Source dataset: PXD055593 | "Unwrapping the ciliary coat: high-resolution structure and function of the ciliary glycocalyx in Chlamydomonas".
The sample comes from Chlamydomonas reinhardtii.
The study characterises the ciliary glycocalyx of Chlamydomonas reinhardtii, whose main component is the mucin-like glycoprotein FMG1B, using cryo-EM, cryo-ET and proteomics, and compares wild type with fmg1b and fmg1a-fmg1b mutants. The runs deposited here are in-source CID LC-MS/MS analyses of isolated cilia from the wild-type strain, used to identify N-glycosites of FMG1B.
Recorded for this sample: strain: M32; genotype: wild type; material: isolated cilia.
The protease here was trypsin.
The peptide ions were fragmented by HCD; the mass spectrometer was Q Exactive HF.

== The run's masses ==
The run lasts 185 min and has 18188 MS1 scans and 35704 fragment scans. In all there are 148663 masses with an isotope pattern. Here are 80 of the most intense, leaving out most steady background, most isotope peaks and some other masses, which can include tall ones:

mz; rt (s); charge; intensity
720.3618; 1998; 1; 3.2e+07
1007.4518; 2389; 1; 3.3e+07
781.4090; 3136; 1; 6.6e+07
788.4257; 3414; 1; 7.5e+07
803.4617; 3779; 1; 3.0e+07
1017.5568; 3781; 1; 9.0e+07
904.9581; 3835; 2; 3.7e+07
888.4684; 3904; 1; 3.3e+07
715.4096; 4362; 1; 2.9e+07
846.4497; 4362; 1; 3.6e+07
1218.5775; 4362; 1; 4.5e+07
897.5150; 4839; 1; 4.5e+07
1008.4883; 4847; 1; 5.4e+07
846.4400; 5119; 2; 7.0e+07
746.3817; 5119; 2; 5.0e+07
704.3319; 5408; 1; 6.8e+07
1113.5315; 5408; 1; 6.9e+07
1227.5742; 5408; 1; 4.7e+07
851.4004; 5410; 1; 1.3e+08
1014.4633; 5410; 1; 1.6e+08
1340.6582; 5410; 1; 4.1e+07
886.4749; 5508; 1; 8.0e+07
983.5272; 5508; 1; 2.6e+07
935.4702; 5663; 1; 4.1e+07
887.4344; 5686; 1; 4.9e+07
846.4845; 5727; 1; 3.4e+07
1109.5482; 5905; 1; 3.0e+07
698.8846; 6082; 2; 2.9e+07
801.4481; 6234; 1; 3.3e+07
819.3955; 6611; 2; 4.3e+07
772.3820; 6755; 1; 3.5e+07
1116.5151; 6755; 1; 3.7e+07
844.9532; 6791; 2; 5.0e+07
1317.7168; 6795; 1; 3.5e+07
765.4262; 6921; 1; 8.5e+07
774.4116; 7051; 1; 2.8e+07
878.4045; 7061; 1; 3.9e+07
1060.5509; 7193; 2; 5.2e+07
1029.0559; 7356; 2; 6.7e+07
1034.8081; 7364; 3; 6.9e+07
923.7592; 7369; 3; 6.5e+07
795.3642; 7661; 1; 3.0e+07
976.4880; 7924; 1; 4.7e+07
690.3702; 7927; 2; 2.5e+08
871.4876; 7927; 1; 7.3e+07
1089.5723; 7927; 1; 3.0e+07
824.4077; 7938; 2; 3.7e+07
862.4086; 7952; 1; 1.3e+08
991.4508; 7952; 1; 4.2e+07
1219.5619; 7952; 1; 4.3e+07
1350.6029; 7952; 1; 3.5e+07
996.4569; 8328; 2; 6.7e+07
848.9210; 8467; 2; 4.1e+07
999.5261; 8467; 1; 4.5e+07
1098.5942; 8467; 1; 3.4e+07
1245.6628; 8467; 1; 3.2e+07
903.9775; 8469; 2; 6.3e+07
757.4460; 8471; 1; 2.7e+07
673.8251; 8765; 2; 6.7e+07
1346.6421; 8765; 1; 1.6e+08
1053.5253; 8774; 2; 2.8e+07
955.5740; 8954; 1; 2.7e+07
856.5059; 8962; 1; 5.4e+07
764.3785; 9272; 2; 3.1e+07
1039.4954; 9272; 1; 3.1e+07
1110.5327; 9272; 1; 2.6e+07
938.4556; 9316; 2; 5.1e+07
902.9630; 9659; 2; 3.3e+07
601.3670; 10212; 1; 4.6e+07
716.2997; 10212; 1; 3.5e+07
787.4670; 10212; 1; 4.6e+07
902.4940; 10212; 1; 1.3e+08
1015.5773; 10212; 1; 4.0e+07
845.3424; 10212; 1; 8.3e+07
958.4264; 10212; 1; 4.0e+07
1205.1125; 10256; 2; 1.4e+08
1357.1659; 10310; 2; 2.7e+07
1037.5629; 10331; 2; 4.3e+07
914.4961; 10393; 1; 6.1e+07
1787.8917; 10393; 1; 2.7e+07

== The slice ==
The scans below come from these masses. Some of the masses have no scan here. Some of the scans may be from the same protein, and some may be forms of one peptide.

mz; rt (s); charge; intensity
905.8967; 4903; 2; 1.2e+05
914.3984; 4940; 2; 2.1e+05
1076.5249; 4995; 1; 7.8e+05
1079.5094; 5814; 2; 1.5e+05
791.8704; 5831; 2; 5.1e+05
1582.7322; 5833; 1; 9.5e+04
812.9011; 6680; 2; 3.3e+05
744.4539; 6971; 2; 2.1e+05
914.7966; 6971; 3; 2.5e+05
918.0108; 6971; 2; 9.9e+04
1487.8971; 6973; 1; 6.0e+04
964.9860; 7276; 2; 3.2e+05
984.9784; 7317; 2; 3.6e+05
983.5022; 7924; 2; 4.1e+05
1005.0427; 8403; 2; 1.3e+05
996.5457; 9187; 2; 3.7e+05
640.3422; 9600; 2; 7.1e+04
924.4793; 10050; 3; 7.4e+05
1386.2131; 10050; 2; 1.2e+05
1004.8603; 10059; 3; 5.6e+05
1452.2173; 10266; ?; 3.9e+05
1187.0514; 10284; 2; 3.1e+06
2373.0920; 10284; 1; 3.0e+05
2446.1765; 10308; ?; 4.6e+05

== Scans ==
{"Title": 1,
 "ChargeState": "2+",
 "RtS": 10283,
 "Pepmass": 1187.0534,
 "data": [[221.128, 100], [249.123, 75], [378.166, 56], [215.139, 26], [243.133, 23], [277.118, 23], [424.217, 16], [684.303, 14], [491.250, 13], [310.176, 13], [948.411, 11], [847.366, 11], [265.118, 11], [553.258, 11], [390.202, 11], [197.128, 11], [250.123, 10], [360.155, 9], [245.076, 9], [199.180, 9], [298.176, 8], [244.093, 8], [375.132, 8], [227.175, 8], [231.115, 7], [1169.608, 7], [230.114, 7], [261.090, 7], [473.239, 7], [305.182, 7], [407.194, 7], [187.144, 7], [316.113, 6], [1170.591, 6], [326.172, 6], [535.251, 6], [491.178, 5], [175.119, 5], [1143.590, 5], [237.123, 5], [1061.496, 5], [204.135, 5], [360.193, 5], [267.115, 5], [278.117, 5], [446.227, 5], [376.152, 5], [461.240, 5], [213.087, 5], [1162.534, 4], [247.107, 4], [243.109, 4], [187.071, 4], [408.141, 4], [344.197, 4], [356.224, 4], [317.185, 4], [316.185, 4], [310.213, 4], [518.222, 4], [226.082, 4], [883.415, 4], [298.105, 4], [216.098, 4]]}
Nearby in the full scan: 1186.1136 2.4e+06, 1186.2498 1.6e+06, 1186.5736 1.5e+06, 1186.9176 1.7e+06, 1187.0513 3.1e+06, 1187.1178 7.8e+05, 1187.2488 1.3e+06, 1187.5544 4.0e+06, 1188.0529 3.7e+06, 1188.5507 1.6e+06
Peak identities: {"310.176": "y2 +YK", "424.217": "y3 +N", "553.258": "y4 +E", "684.303": "y5 +M", "847.366": "y6 +Y", "948.411": "y7 +T", "1061.496": "y8 +L", "1162.534": "y9 +T", "249.123": "b2 +TF", "378.166": "b3 +E", "491.250": "b4 +L", "407.194": "y3-NH3", "535.251": "y4-H2O", "231.115": "b2-H2O", "360.155": "b3-H2O", "473.239": "b4-H2O", "221.128": "a2", "187.071": "internal-AD", "187.144": "internal-TL-CO", "197.128": "internal-TL-H2O", "199.180": "internal-LL-CO", "215.139": "internal-TL", "216.098": "internal-EN-CO", "226.082": "internal-EN-H2O", "227.175": "internal-LL", "237.123": "internal-YT-CO", "243.133": "internal-EL", "244.093": "internal-EN", "245.076": "internal-DE", "247.107": "internal-YT-H2O", "261.090": "internal-ME", "265.118": "internal-YT", "277.118": "internal-FE", "298.105": "internal-EAD-H2O", "298.176": "internal-TLT-H2O", "316.113": "internal-EAD", "316.185": "internal-TLT", "375.132": "internal-MEN", "390.202": "internal-FEL", "408.141": "internal-DEY"}
Likeliest peptide: TFELLEADEYTLTYMENYK, 99%

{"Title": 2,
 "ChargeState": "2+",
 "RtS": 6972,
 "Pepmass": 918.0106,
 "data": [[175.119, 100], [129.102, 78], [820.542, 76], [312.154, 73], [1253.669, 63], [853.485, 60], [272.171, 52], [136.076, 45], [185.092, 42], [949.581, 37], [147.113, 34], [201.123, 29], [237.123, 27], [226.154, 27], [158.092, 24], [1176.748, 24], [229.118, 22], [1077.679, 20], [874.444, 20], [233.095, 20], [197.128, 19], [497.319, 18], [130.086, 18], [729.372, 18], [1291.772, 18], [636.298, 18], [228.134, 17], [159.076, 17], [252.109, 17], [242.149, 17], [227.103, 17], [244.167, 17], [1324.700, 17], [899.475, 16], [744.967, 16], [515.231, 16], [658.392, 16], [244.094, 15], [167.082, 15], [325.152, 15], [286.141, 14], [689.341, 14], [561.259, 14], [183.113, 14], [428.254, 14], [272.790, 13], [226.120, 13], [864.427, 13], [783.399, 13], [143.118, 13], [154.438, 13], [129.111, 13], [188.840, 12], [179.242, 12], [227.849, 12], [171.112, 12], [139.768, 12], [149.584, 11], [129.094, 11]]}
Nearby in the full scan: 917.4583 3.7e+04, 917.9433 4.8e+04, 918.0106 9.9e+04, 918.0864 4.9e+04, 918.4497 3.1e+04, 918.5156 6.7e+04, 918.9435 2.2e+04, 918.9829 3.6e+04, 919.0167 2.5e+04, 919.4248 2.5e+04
Peak identities: {"175.119": "y1 +R", "272.171": "y2 +P", "497.319": "y4 +PK", "820.542": "y7 +PIL", "949.581": "y8 +E", "1077.679": "y9 +K", "1176.748": "y10 +V", "1291.772": "y11 +D", "853.485": "y15 2+", "158.092": "y1-NH3", "233.095": "a2", "312.154": "internal-PVD"}
Likeliest peptide: EMSPVDVKEPILPKPR, 99%

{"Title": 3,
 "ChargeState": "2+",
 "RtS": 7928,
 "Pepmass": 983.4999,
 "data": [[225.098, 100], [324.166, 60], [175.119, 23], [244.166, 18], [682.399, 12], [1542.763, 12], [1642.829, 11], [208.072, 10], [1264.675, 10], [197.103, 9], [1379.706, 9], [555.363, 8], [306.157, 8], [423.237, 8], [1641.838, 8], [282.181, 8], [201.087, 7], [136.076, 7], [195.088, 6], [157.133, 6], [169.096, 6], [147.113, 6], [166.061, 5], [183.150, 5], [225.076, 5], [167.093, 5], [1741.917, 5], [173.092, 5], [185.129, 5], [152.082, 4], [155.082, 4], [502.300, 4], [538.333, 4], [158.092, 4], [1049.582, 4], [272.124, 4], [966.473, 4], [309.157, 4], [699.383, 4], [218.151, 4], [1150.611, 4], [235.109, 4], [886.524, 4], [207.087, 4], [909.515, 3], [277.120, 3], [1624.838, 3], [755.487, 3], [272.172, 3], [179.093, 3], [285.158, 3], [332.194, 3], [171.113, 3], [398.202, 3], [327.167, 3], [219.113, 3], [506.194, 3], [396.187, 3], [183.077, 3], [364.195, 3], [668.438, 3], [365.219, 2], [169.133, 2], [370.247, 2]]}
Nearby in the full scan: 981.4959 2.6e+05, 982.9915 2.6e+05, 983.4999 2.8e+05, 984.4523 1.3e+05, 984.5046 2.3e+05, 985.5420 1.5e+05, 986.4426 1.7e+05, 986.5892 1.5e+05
Peak identities: {"175.119": "y1 +R", "555.363": "y5", "668.438": "y6 +L", "755.487": "y7 +S", "886.524": "y8 +M", "1049.582": "y9 +Y", "1264.675": "y11 +NT", "1379.706": "y12 +D", "1542.763": "y13 +Y", "1641.838": "y14 +V", "225.098": "b2 +SH", "324.166": "b3 +V", "423.237": "b4 +V", "158.092": "y1-NH3", "370.247": "y3-NH3", "538.333": "y5-NH3", "207.087": "b2-H2O", "306.157": "b3-H2O", "197.103": "a2", "157.133": "internal-AL-CO", "169.096": "internal-PA", "185.129": "internal-AL", "282.181": "internal-LPA", "136.076": "imm Y", "1642.829": "y14 iso1"}
Likeliest peptide: SHVVYDNTYMSLPALVR picked at isotope +1, 99%

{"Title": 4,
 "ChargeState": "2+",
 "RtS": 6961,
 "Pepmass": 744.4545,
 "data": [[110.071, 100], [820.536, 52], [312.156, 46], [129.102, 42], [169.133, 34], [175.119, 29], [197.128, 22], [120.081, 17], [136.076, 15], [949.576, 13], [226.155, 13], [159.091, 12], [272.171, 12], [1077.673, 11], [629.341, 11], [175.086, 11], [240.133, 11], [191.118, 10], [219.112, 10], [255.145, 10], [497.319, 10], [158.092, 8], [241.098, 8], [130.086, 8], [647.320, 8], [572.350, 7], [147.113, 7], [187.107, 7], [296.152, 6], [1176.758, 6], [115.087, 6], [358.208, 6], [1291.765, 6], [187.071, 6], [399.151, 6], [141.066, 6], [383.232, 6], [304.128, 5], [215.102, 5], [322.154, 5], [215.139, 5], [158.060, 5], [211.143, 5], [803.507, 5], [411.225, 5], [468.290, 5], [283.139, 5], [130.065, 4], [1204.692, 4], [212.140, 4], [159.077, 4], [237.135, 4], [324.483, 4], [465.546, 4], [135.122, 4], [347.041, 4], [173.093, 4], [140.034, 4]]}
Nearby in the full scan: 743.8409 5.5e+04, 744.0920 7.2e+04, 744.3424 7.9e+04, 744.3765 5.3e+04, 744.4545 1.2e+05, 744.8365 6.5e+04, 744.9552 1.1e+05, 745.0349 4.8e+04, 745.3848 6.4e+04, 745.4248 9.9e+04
Relative to scan 2, this peptide measures about 347.11 Da lighter. The two peak together, so the shorter may have broken off the longer in the ion source. Shared peaks include scan 2's y1, y2, y4, y7, y8, y9, y10 and y11.
Peak identities: {"175.119": "y1 +R", "272.171": "y2 +P", "497.319": "y4 +PK", "820.536": "y7 +PIL", "949.576": "y8 +E", "1077.673": "y9 +K", "1176.758": "y10 +V", "1291.765": "y11 +D", "197.128": "b2 +PV", "312.156": "b3 +D", "411.225": "b4 +V", "158.092": "y1-NH3", "255.145": "y2-NH3", "803.507": "y7-NH3", "169.133": "a2"}
Likeliest peptide: PVDVKEPILPKPR, 99%

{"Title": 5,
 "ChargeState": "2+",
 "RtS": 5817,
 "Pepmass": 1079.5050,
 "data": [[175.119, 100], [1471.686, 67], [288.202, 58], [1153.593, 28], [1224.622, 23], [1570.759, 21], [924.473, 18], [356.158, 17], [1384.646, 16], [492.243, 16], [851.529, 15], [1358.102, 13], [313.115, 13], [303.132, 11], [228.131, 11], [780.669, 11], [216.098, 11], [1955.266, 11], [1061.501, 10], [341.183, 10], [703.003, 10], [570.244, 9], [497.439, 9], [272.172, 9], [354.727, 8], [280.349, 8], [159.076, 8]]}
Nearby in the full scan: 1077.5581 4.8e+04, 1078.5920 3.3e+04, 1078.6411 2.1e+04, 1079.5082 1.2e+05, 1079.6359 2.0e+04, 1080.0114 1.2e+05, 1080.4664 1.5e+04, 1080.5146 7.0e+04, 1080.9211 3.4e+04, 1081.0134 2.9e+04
Peak identities: {"175.119": "y1 +R", "492.243": "y4 +TTD", "924.473": "y8", "1153.593": "y11 +GAT", "1224.622": "y12 +A", "1384.646": "y13 +C(+57.02)", "1471.686": "y14 +S", "1570.759": "y15 +V", "570.244": "b7-H2O", "159.076": "internal-GT", "216.098": "internal-GGT", "303.132": "internal-GGTS"}
Likeliest peptide: VDGGTSAVSC(+57.02)AGATGVYLTTDR, 90%

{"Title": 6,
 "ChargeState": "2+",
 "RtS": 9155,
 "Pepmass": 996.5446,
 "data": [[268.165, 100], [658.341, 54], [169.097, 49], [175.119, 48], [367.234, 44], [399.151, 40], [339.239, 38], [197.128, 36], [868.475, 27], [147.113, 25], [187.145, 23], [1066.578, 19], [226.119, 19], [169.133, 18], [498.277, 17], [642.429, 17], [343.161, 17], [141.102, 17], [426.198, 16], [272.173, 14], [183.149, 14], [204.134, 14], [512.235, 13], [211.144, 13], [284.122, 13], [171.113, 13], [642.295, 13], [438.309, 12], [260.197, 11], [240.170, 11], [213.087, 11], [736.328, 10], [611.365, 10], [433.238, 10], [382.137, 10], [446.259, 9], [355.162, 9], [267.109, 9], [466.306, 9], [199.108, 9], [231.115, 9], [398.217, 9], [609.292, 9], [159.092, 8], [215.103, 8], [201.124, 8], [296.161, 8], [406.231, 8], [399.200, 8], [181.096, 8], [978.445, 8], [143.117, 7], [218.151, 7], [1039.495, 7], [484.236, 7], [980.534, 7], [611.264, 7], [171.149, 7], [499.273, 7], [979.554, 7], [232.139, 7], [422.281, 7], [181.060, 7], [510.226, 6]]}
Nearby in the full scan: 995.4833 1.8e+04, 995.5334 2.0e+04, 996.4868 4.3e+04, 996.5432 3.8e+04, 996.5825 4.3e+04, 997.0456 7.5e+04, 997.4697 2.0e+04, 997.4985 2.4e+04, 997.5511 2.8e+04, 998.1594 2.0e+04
Peak identities: {"147.113": "y1 +K", "260.197": "y2 +L", "446.259": "y4 +AD", "658.341": "y6 +PD", "868.475": "y8 +PL", "1066.578": "y10 +PT", "197.128": "b2 +VP", "268.165": "b3 +A", "367.234": "b4 +V", "466.306": "b5 +V", "169.133": "a2", "240.170": "a3", "339.239": "a4", "438.309": "a5", "284.122": "internal-PDA", "296.161": "internal-PTP", "399.151": "internal-PDAD", "498.277": "internal-PAVVM", "512.235": "internal-PDADL", "609.292": "internal-PLPDAD"}
Likeliest peptide: VPAVVMLTDPTPLPDADLK, 99%

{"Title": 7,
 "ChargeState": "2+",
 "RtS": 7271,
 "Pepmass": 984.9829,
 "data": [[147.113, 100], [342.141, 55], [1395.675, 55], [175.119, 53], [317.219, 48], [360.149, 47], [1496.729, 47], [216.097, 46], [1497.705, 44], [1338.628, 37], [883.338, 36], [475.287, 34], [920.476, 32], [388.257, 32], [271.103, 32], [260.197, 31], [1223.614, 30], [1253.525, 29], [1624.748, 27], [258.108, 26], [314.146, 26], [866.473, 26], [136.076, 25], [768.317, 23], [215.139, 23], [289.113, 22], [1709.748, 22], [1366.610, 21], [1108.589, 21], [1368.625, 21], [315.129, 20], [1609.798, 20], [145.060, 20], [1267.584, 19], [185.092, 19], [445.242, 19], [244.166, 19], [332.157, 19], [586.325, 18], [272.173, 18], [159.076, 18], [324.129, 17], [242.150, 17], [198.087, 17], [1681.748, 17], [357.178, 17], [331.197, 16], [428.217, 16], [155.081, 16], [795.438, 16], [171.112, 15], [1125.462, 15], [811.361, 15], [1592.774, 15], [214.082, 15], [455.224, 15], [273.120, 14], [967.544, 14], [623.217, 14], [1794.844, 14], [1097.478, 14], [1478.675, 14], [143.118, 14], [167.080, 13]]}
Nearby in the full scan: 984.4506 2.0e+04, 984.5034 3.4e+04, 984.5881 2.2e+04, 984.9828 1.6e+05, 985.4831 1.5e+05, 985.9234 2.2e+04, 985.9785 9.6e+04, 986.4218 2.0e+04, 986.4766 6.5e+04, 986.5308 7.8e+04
Peak identities: {"147.113": "y1 +K", "260.197": "y2 +L", "317.219": "y3 +G", "388.257": "y4 +A", "475.287": "y5 +S", "1108.589": "y11", "1223.614": "y12 +D", "1338.628": "y13 +D", "1395.675": "y14 +G", "1496.729": "y15 +T", "1609.798": "y16 +L", "145.060": "b2 +SG", "289.113": "b4 +SG", "360.149": "b5 +A", "1125.462": "b12", "1253.525": "b14 +AG", "1366.610": "b15 +L", "1709.748": "b19", "586.325": "y6-NH3", "1592.774": "y16-NH3", "214.082": "b3-H2O", "271.103": "b4-H2O", "342.141": "b5-H2O", "455.224": "b6-H2O", "332.157": "a5", "143.118": "internal-GL-CO", "159.076": "internal-TG", "171.112": "internal-GL", "198.087": "internal-QS-H2O", "215.139": "internal-LT", "216.097": "internal-QS", "242.150": "internal-LQ", "273.120": "internal-GSGA"}
Likeliest peptide: SGSGALTGDDLEAGLQSAGLK, carrying a sodium ion in place of a proton (+21.982 Da) at an undetermined site, 90%

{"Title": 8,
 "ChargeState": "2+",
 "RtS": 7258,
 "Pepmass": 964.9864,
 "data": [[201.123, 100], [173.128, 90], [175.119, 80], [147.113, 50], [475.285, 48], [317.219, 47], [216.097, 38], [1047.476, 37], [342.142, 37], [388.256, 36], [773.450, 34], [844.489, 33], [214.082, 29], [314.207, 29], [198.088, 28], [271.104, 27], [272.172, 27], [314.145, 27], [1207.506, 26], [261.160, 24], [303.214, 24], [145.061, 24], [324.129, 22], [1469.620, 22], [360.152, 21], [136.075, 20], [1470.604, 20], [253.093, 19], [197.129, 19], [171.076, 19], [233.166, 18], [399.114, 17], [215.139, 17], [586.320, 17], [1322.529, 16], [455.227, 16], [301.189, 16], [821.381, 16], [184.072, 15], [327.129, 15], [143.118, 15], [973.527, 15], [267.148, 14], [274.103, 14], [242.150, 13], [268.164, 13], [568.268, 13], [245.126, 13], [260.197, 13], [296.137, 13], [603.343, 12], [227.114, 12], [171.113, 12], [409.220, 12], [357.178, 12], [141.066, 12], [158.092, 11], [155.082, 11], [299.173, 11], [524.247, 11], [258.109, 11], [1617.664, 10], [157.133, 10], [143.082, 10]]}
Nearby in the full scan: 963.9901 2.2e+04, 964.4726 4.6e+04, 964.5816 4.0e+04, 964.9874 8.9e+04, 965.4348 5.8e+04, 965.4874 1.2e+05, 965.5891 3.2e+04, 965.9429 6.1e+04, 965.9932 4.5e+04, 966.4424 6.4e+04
Relative to scan 7, the neutral mass is about 39.99 Da lighter. Recurring here: that scan's b2, y1, y2, y3, y4 and y5.
Peak identities: {"147.113": "y1 +K", "260.197": "y2 +L", "317.219": "y3 +G", "388.256": "y4 +A", "475.285": "y5 +S", "603.343": "y6 +Q", "773.450": "y8 +GL", "844.489": "y9 +A", "973.527": "y10 +E", "145.061": "b2 +SG", "214.082": "b3 +S(-18.01)", "271.104": "b4 +G", "342.142": "b5 +A", "455.227": "b6 +L", "586.320": "y6-NH3", "253.093": "b4-H2O", "324.129": "b5-H2O", "314.145": "a5", "184.072": "internal-GS(-18.01)G", "198.088": "internal-S(-18.01)GA", "216.097": "internal-SAG", "242.150": "internal-GAL", "258.109": "internal-EAG", "274.103": "internal-TGD", "299.173": "internal-GLQ"}
Likeliest peptide: SGS(-18.01)GALTGDDLEAGLQSAGLK, 60% or S(-18.01)GSGALTGDDLEAGLQSAGLK, 25%
Positional isomers that this scan does not fully resolve.

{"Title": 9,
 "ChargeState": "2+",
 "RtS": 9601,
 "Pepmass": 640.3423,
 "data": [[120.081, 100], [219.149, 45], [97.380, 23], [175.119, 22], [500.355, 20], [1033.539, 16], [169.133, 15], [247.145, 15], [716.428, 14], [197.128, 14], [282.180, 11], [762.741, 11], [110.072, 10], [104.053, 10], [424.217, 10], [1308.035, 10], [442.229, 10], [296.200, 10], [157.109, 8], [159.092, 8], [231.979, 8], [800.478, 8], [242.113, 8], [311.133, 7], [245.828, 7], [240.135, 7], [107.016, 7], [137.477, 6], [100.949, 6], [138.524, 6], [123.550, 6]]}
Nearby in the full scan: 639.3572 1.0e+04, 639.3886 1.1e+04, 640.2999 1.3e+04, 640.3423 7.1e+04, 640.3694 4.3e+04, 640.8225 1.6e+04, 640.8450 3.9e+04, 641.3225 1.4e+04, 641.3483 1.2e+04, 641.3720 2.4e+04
Peak identities: {"175.119": "y1 +R", "500.355": "y4 +VLI", "716.428": "y6 +TD", "1033.539": "y9 +MAD", "247.145": "b2 +FV", "157.109": "y1-H2O", "219.149": "a2", "104.053": "imm M", "120.081": "imm F"}
Likeliest peptide: FVMADTDVLIR, 80%

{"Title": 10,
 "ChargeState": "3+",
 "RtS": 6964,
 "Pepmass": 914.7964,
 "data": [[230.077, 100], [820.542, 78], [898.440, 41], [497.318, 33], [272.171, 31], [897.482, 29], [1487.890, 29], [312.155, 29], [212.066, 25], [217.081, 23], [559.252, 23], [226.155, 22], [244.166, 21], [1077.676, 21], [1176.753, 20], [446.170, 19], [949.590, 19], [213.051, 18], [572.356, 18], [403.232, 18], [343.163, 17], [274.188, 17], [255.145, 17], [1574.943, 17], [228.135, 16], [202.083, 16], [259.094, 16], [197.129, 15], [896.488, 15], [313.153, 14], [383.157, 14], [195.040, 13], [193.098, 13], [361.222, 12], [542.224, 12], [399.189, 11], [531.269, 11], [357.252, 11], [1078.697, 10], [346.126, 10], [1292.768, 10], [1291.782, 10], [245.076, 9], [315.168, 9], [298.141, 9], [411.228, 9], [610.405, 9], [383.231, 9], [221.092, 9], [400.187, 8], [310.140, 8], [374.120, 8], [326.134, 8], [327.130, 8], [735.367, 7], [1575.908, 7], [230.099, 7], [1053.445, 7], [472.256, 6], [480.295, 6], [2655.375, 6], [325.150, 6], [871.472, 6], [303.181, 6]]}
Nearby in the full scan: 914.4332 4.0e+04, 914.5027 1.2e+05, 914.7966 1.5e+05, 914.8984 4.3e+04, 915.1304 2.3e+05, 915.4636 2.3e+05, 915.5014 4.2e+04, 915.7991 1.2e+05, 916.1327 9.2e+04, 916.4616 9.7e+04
Compared with scan 2, this peptide measures about 907.36 Da heavier. The two peak together, so the shorter may have broken off the longer in the ion source. Shared peaks include that scan's y2, y4, y7, y8, y9, y10 and y11.
Peak identities: {"272.171": "y2 +PR", "497.318": "y4 +PK", "610.405": "y5 +L", "820.542": "y7 +PI", "949.590": "y8 +E", "1077.676": "y9 +K", "1176.753": "y10 +V", "1291.782": "y11 +D", "1487.890": "y13 +PV", "1574.943": "y14 +S", "230.077": "b2 +DN", "343.163": "b3 +L", "400.187": "b4 +G", "255.145": "y2-NH3", "480.295": "y4-NH3", "212.066": "b2-H2O", "213.051": "b2-NH3", "325.150": "b3-H2O", "326.134": "b3-NH3", "383.157": "b4-NH3", "202.083": "a2", "315.168": "a3", "193.098": "internal-GY-CO", "197.129": "internal-PV", "217.081": "internal-TD", "221.092": "internal-GY", "226.155": "internal-PK", "228.135": "internal-NL", "245.076": "internal-DE", "259.094": "internal-EE", "312.155": "internal-PVD", "346.126": "internal-TDE", "374.120": "internal-DEE", "399.189": "internal-SPVD", "411.228": "internal-PVDV"}
Likeliest peptide: DNLGYTDEEMSPVDVKEPILPKPR, 99%

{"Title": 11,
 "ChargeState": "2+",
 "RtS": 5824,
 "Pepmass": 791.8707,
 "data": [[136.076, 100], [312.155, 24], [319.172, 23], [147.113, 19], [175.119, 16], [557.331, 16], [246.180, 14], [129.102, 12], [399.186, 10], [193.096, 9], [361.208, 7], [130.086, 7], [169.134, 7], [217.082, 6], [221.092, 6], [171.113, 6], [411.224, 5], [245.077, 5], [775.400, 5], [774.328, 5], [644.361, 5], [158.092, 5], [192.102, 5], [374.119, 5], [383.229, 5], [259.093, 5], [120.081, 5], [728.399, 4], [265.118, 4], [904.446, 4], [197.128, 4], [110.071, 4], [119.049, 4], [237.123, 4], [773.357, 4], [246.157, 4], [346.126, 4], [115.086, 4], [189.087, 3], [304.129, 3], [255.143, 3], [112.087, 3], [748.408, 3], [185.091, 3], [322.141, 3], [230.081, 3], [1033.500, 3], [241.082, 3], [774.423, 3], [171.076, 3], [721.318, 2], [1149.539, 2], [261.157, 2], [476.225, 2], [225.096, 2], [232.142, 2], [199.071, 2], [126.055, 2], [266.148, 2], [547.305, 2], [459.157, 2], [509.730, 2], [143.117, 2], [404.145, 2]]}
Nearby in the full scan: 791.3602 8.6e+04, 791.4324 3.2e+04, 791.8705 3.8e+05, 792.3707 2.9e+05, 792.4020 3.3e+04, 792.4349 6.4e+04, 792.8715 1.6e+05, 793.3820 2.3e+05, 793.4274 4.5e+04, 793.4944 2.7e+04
Peak identities: {"147.113": "y1 +K", "246.180": "y2 +V", "361.208": "y3 +D", "557.331": "y5 +PV", "644.361": "y6 +S", "775.400": "y7 +M", "904.446": "y8 +E", "171.113": "b2 +LG", "129.102": "y1-H2O", "130.086": "y1-NH3", "143.117": "a2", "169.134": "internal-PV-CO", "185.091": "internal-SP", "189.087": "internal-TD-CO", "193.096": "internal-GY-CO", "197.128": "internal-PV", "199.071": "internal-TD-H2O", "217.082": "internal-TD", "221.092": "internal-GY", "237.123": "internal-YT-CO", "241.082": "internal-EE-H2O", "245.077": "internal-DE", "259.093": "internal-EE", "265.118": "internal-YT", "304.129": "internal-GYT-H2O", "312.155": "internal-PVD", "322.141": "internal-GYT", "346.126": "internal-TDE", "374.119": "internal-DEE", "399.186": "internal-SPVD", "411.224": "internal-PVDV", "136.076": "imm Y"}
Likeliest peptide: LGYTDEEMSPVDVK, 99%

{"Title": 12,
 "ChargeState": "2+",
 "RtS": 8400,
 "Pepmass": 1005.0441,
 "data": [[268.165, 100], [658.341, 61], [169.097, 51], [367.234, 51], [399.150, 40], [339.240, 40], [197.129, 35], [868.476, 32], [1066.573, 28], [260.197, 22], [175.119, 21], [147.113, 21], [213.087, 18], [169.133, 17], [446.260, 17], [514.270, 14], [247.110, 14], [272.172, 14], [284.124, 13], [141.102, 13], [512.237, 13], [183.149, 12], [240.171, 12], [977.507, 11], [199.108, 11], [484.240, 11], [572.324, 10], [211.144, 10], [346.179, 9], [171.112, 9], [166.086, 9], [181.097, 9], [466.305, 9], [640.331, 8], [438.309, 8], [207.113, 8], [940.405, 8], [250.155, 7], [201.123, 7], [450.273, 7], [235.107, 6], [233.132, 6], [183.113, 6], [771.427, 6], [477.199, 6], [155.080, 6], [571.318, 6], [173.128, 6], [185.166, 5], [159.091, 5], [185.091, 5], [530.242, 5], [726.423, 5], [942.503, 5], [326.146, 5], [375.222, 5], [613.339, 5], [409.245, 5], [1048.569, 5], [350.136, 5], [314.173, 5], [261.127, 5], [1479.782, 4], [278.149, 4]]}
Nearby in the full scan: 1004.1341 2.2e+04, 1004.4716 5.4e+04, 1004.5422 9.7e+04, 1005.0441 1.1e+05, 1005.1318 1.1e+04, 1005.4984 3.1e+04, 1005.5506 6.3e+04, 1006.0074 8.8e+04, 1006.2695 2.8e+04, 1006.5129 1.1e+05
Peak identities: {"147.113": "y1 +K", "260.197": "y2 +L", "375.222": "y3 +D", "446.260": "y4 +A", "658.341": "y6 +PD", "771.427": "y7 +L", "868.476": "y8 +P", "1066.573": "y10 +PT", "197.129": "b2 +VP", "268.165": "b3 +A", "367.234": "b4 +V", "466.305": "b5 +V", "613.339": "b6 +M(+15.99)", "726.423": "b7 +L", "942.503": "b9 +TD", "640.331": "y6-H2O", "1048.569": "y10-H2O", "250.155": "b3-H2O", "169.133": "a2", "240.171": "a3", "339.240": "a4", "438.309": "a5", "141.102": "internal-PA-CO", "169.097": "internal-PA", "171.112": "internal-AV", "181.097": "internal-PT-H2O", "183.149": "internal-PL-CO", "185.091": "internal-DP-CO", "199.108": "internal-PT", "211.144": "internal-PL", "213.087": "internal-DP", "233.132": "internal-M(+15.99)L-CO", "247.110": "internal-VM(+15.99)", "261.127": "internal-M(+15.99)L", "284.124": "internal-PDA", "346.179": "internal-VVM(+15.99)", "399.150": "internal-PDAD", "409.245": "internal-PTPL", "477.199": "internal-M(+15.99)LTD", "512.237": "internal-PDADL", "514.270": "internal-PAVVM(+15.99)"}
Likeliest peptide: VPAVVM(+15.99)LTDPTPLPDADLK picked at isotope +1, 99%

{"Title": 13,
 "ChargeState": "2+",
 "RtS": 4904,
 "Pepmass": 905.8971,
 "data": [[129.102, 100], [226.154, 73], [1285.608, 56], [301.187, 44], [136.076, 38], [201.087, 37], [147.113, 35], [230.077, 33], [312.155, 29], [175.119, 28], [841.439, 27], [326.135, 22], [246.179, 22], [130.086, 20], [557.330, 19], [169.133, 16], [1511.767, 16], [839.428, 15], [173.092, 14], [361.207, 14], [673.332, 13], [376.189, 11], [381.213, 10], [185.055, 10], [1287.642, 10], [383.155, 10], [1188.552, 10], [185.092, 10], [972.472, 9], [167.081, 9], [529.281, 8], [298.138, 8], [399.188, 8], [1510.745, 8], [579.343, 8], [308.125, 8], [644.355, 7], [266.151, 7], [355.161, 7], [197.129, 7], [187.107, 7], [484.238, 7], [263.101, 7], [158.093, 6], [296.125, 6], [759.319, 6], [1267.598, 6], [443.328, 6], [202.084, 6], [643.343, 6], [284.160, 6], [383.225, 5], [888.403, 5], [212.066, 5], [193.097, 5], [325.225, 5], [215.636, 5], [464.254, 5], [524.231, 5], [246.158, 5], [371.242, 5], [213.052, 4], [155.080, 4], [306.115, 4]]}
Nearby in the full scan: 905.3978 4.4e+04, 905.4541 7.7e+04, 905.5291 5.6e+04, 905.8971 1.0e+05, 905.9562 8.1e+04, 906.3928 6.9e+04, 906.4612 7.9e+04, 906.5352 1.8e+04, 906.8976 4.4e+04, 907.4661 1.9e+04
Peak identities: {"147.113": "y1 +K", "246.179": "y2 +V", "361.207": "y3 +D", "557.330": "y5 +PV", "644.355": "y6 +S", "213.052": "b2 +DN(-17.03)", "326.135": "b3 +L", "383.155": "b4 +G", "129.102": "y1-H2O", "130.086": "y1-NH3", "308.125": "b3-H2O", "185.055": "a2", "298.138": "a3", "355.161": "a4", "266.151": "internal-SPV-H2O", "284.160": "internal-SPV", "312.155": "internal-PVD", "399.188": "internal-SPVD", "136.076": "imm Y"}
Likeliest peptide: DN(-17.03)LGYTDEEM(+15.99)SPVDVK, 30%

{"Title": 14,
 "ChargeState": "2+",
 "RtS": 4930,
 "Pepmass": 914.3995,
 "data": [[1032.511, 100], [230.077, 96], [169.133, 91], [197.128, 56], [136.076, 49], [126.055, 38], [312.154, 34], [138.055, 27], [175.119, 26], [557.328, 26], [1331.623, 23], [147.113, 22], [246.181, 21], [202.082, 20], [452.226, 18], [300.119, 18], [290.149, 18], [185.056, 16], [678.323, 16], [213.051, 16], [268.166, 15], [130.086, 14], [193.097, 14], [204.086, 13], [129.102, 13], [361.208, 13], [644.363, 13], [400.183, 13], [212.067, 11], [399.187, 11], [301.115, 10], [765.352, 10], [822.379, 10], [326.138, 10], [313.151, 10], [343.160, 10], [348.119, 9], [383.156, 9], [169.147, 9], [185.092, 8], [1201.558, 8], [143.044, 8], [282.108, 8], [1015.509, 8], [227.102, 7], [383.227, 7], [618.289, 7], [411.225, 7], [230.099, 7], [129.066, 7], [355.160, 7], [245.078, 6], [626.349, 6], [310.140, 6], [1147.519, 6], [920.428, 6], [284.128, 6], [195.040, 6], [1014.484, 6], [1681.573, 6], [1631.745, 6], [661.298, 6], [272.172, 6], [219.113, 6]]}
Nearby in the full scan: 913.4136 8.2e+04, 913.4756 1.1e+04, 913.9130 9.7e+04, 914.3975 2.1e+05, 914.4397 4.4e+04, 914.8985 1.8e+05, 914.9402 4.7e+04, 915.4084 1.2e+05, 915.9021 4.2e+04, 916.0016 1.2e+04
Relative to scan 11, this peptide measures about 245.06 Da heavier. Shared peaks include scan 11's y1, y2, y3, y5 and y6.
Peak identities: {"147.113": "y1 +K", "246.181": "y2 +V", "361.208": "y3 +D", "557.328": "y5 +PV", "644.363": "y6 +S", "920.428": "y8 +EM(+15.99)", "230.077": "b2 +DN", "343.160": "b3 +L", "400.183": "b4 +G", "129.102": "y1-H2O", "130.086": "y1-NH3", "626.349": "y6-H2O", "1201.558": "y11-CH4SO", "212.067": "b2-H2O", "213.051": "b2-NH3", "326.138": "b3-NH3", "383.156": "b4-NH3", "202.082": "a2", "312.154": "internal-PVD", "399.187": "internal-SPVD", "411.225": "internal-PVDV", "136.076": "imm Y"}
Likeliest peptide: DNLGYTDEEM(+15.99)SPVDVK, 99%

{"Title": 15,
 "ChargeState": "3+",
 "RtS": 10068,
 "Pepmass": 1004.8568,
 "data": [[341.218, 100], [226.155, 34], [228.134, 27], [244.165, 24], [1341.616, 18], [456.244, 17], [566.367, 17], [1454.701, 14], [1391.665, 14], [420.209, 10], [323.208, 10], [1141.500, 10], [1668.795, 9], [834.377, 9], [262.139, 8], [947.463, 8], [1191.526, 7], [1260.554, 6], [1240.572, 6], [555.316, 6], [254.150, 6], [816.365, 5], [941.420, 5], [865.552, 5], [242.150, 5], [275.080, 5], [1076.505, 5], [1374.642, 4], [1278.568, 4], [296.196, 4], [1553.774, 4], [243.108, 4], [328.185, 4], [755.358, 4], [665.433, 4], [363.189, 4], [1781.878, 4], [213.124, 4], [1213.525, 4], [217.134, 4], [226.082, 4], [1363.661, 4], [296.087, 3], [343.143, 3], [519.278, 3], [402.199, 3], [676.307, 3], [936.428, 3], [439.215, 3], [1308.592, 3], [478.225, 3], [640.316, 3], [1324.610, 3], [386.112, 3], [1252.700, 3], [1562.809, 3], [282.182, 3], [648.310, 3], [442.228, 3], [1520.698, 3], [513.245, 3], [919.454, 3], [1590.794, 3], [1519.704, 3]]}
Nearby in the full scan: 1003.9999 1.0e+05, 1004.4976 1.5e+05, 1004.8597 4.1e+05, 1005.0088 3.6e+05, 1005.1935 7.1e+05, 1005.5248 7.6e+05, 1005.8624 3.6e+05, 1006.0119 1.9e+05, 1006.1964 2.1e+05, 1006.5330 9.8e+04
Peak identities: {"244.165": "y2 +PK", "341.218": "y3 +P", "566.367": "y5 +PK", "665.433": "y6 +V", "865.552": "y8 +SL", "1252.700": "y11 +NC(+57.02)L", "242.150": "b3 +AAV", "1519.704": "b15", "226.155": "y2-H2O", "323.208": "y3-H2O", "513.245": "internal-PPFNG", "676.307": "internal-PPFNGY", "1520.698": "b15 iso1"}
Likeliest peptide: AAVPPFNGYGTIEDSLQNC(+57.02)LSLVPKPPK, 90%

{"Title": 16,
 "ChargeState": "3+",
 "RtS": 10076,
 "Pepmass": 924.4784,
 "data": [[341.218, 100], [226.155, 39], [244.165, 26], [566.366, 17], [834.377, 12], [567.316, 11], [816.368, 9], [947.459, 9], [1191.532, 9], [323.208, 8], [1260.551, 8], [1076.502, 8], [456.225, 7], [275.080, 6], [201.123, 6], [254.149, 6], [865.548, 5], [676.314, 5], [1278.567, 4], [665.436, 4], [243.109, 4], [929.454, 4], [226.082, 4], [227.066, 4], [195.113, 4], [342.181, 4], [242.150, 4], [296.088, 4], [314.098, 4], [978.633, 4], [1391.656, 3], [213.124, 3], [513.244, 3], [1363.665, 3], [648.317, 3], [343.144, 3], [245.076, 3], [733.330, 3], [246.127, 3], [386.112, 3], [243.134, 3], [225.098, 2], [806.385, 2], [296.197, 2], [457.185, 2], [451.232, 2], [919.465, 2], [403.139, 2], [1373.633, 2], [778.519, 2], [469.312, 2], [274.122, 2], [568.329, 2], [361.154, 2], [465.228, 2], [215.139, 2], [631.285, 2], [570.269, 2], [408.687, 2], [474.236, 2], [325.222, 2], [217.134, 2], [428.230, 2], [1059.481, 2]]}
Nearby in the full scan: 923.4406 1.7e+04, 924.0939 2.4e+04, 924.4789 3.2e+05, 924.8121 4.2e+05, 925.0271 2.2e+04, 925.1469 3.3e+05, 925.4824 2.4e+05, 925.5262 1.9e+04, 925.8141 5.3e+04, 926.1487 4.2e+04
Against scan 15, the neutral mass is about 241.14 Da lighter. Recurring here: scan 15's y2, y3, y5, y6 and y8. Shifted by that mass: that scan's b15 to 1278.567 (b12 here).
Peak identities: {"244.165": "y2 +PK", "341.218": "y3 +P", "469.312": "y4 +K", "566.366": "y5 +P", "665.436": "y6 +V", "778.519": "y7 +L", "865.548": "y8 +S", "978.633": "y9 +L", "195.113": "b2 +PP", "342.181": "b3 +F", "456.225": "b4 +N", "513.244": "b5 +G", "676.314": "b6 +Y", "733.330": "b7 +G", "834.377": "b8 +T", "947.459": "b9 +I", "1076.502": "b10 +E", "1191.532": "b11 +D", "1278.567": "b12 +S", "1391.656": "b13 +L", "226.155": "y2-H2O", "323.208": "y3-H2O", "816.368": "b8-H2O", "929.454": "b9-H2O", "1059.481": "b10-NH3", "1260.551": "b12-H2O", "1373.633": "b13-H2O", "428.230": "a4", "648.317": "a6", "806.385": "a8", "919.465": "a9", "201.123": "internal-SL", "215.139": "internal-TI", "227.066": "internal-ED-H2O", "242.150": "internal-LQ", "243.109": "internal-QN", "243.134": "internal-IE", "245.076": "internal-ED", "246.127": "internal-C(+57.02)L-CO", "274.122": "internal-C(+57.02)L", "275.080": "internal-NC(+57.02)", "325.222": "internal-VPK", "343.144": "internal-C(+57.02)LS-H2O", "361.154": "internal-C(+57.02)LS", "403.139": "internal-QNC(+57.02)", "474.236": "internal-C(+57.02)LSL"}
Likeliest peptide: PPFNGYGTIEDSLQNC(+57.02)LSLVPKPPK, 99%

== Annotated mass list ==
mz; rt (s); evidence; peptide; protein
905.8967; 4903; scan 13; DN(-17.03)LGYTDEEM(+15.99)SPVDVK (only a guess); RIB72 protein (Q8LKK4), if the peptide is right
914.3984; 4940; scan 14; DNLGYTDEEM(+15.99)SPVDVK; RIB72 protein (Q8LKK4)
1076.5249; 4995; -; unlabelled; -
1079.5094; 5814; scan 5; VDGGTSAVSC(+57.02)AGATGVYLTTDR; VWFA domain-containing protein (A0A2K3DCR6)
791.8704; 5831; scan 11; LGYTDEEMSPVDVK; RIB72 protein (Q8LKK4)
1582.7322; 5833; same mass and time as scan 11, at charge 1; LGYTDEEMSPVDVK; RIB72 protein (Q8LKK4)
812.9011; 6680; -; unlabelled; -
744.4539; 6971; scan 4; PVDVKEPILPKPR; RIB72 protein (Q8LKK4)
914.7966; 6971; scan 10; DNLGYTDEEMSPVDVKEPILPKPR; RIB72 protein (Q8LKK4)
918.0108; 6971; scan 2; EMSPVDVKEPILPKPR; RIB72 protein (Q8LKK4)
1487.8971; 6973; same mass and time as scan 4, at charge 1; PVDVKEPILPKPR; RIB72 protein (Q8LKK4)
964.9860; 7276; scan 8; SGS(-18.01)GALTGDDLEAGLQSAGLK (site uncertain); RIB72 protein (Q8LKK4)
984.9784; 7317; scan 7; SGSGALTGDDLEAGLQSAGLK, carrying a sodium ion in place of a proton (+21.982 Da) at an undetermined site; RIB72 protein (Q8LKK4)
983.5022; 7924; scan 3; SHVVYDNTYMSLPALVR picked at isotope +1; VWFA domain-containing protein (A0A2K3DCR6)
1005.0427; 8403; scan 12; VPAVVM(+15.99)LTDPTPLPDADLK picked at isotope +1; VWFA domain-containing protein (A0A2K3DCR6)
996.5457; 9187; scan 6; VPAVVMLTDPTPLPDADLK; VWFA domain-containing protein (A0A2K3DCR6)
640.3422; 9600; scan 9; FVMADTDVLIR (uncertain); RIB72 protein (Q8LKK4), if the peptide is right
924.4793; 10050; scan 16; PPFNGYGTIEDSLQNC(+57.02)LSLVPKPPK; RIB72 protein (Q8LKK4)
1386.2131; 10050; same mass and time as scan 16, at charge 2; PPFNGYGTIEDSLQNC(+57.02)LSLVPKPPK; RIB72 protein (Q8LKK4)
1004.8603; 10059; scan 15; AAVPPFNGYGTIEDSLQNC(+57.02)LSLVPKPPK; RIB72 protein (Q8LKK4)
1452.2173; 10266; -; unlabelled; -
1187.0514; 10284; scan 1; TFELLEADEYTLTYMENYK; RIB72 protein (Q8LKK4)
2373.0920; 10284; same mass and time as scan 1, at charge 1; TFELLEADEYTLTYMENYK; RIB72 protein (Q8LKK4)
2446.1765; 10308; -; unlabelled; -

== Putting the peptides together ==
- Scans 1, 2, 4, 7, 8, 10, 11, 14, 15 and 16: 9 peptides of RIB72 protein (CHLRE_02g091700v5, Q8LKK4). These scans cover residues 381-432, 529-547 and 583-603 of its 635 residues. Scans 9 and 13 may belong here too.
- Scans 3, 5, 6 and 12: 3 peptides of VWFA domain-containing protein (CHLRE_09g401900v5, A0A2K3DCR6). These scans cover residues 516-534, 833-849 and 922-943 of its 1276 residues.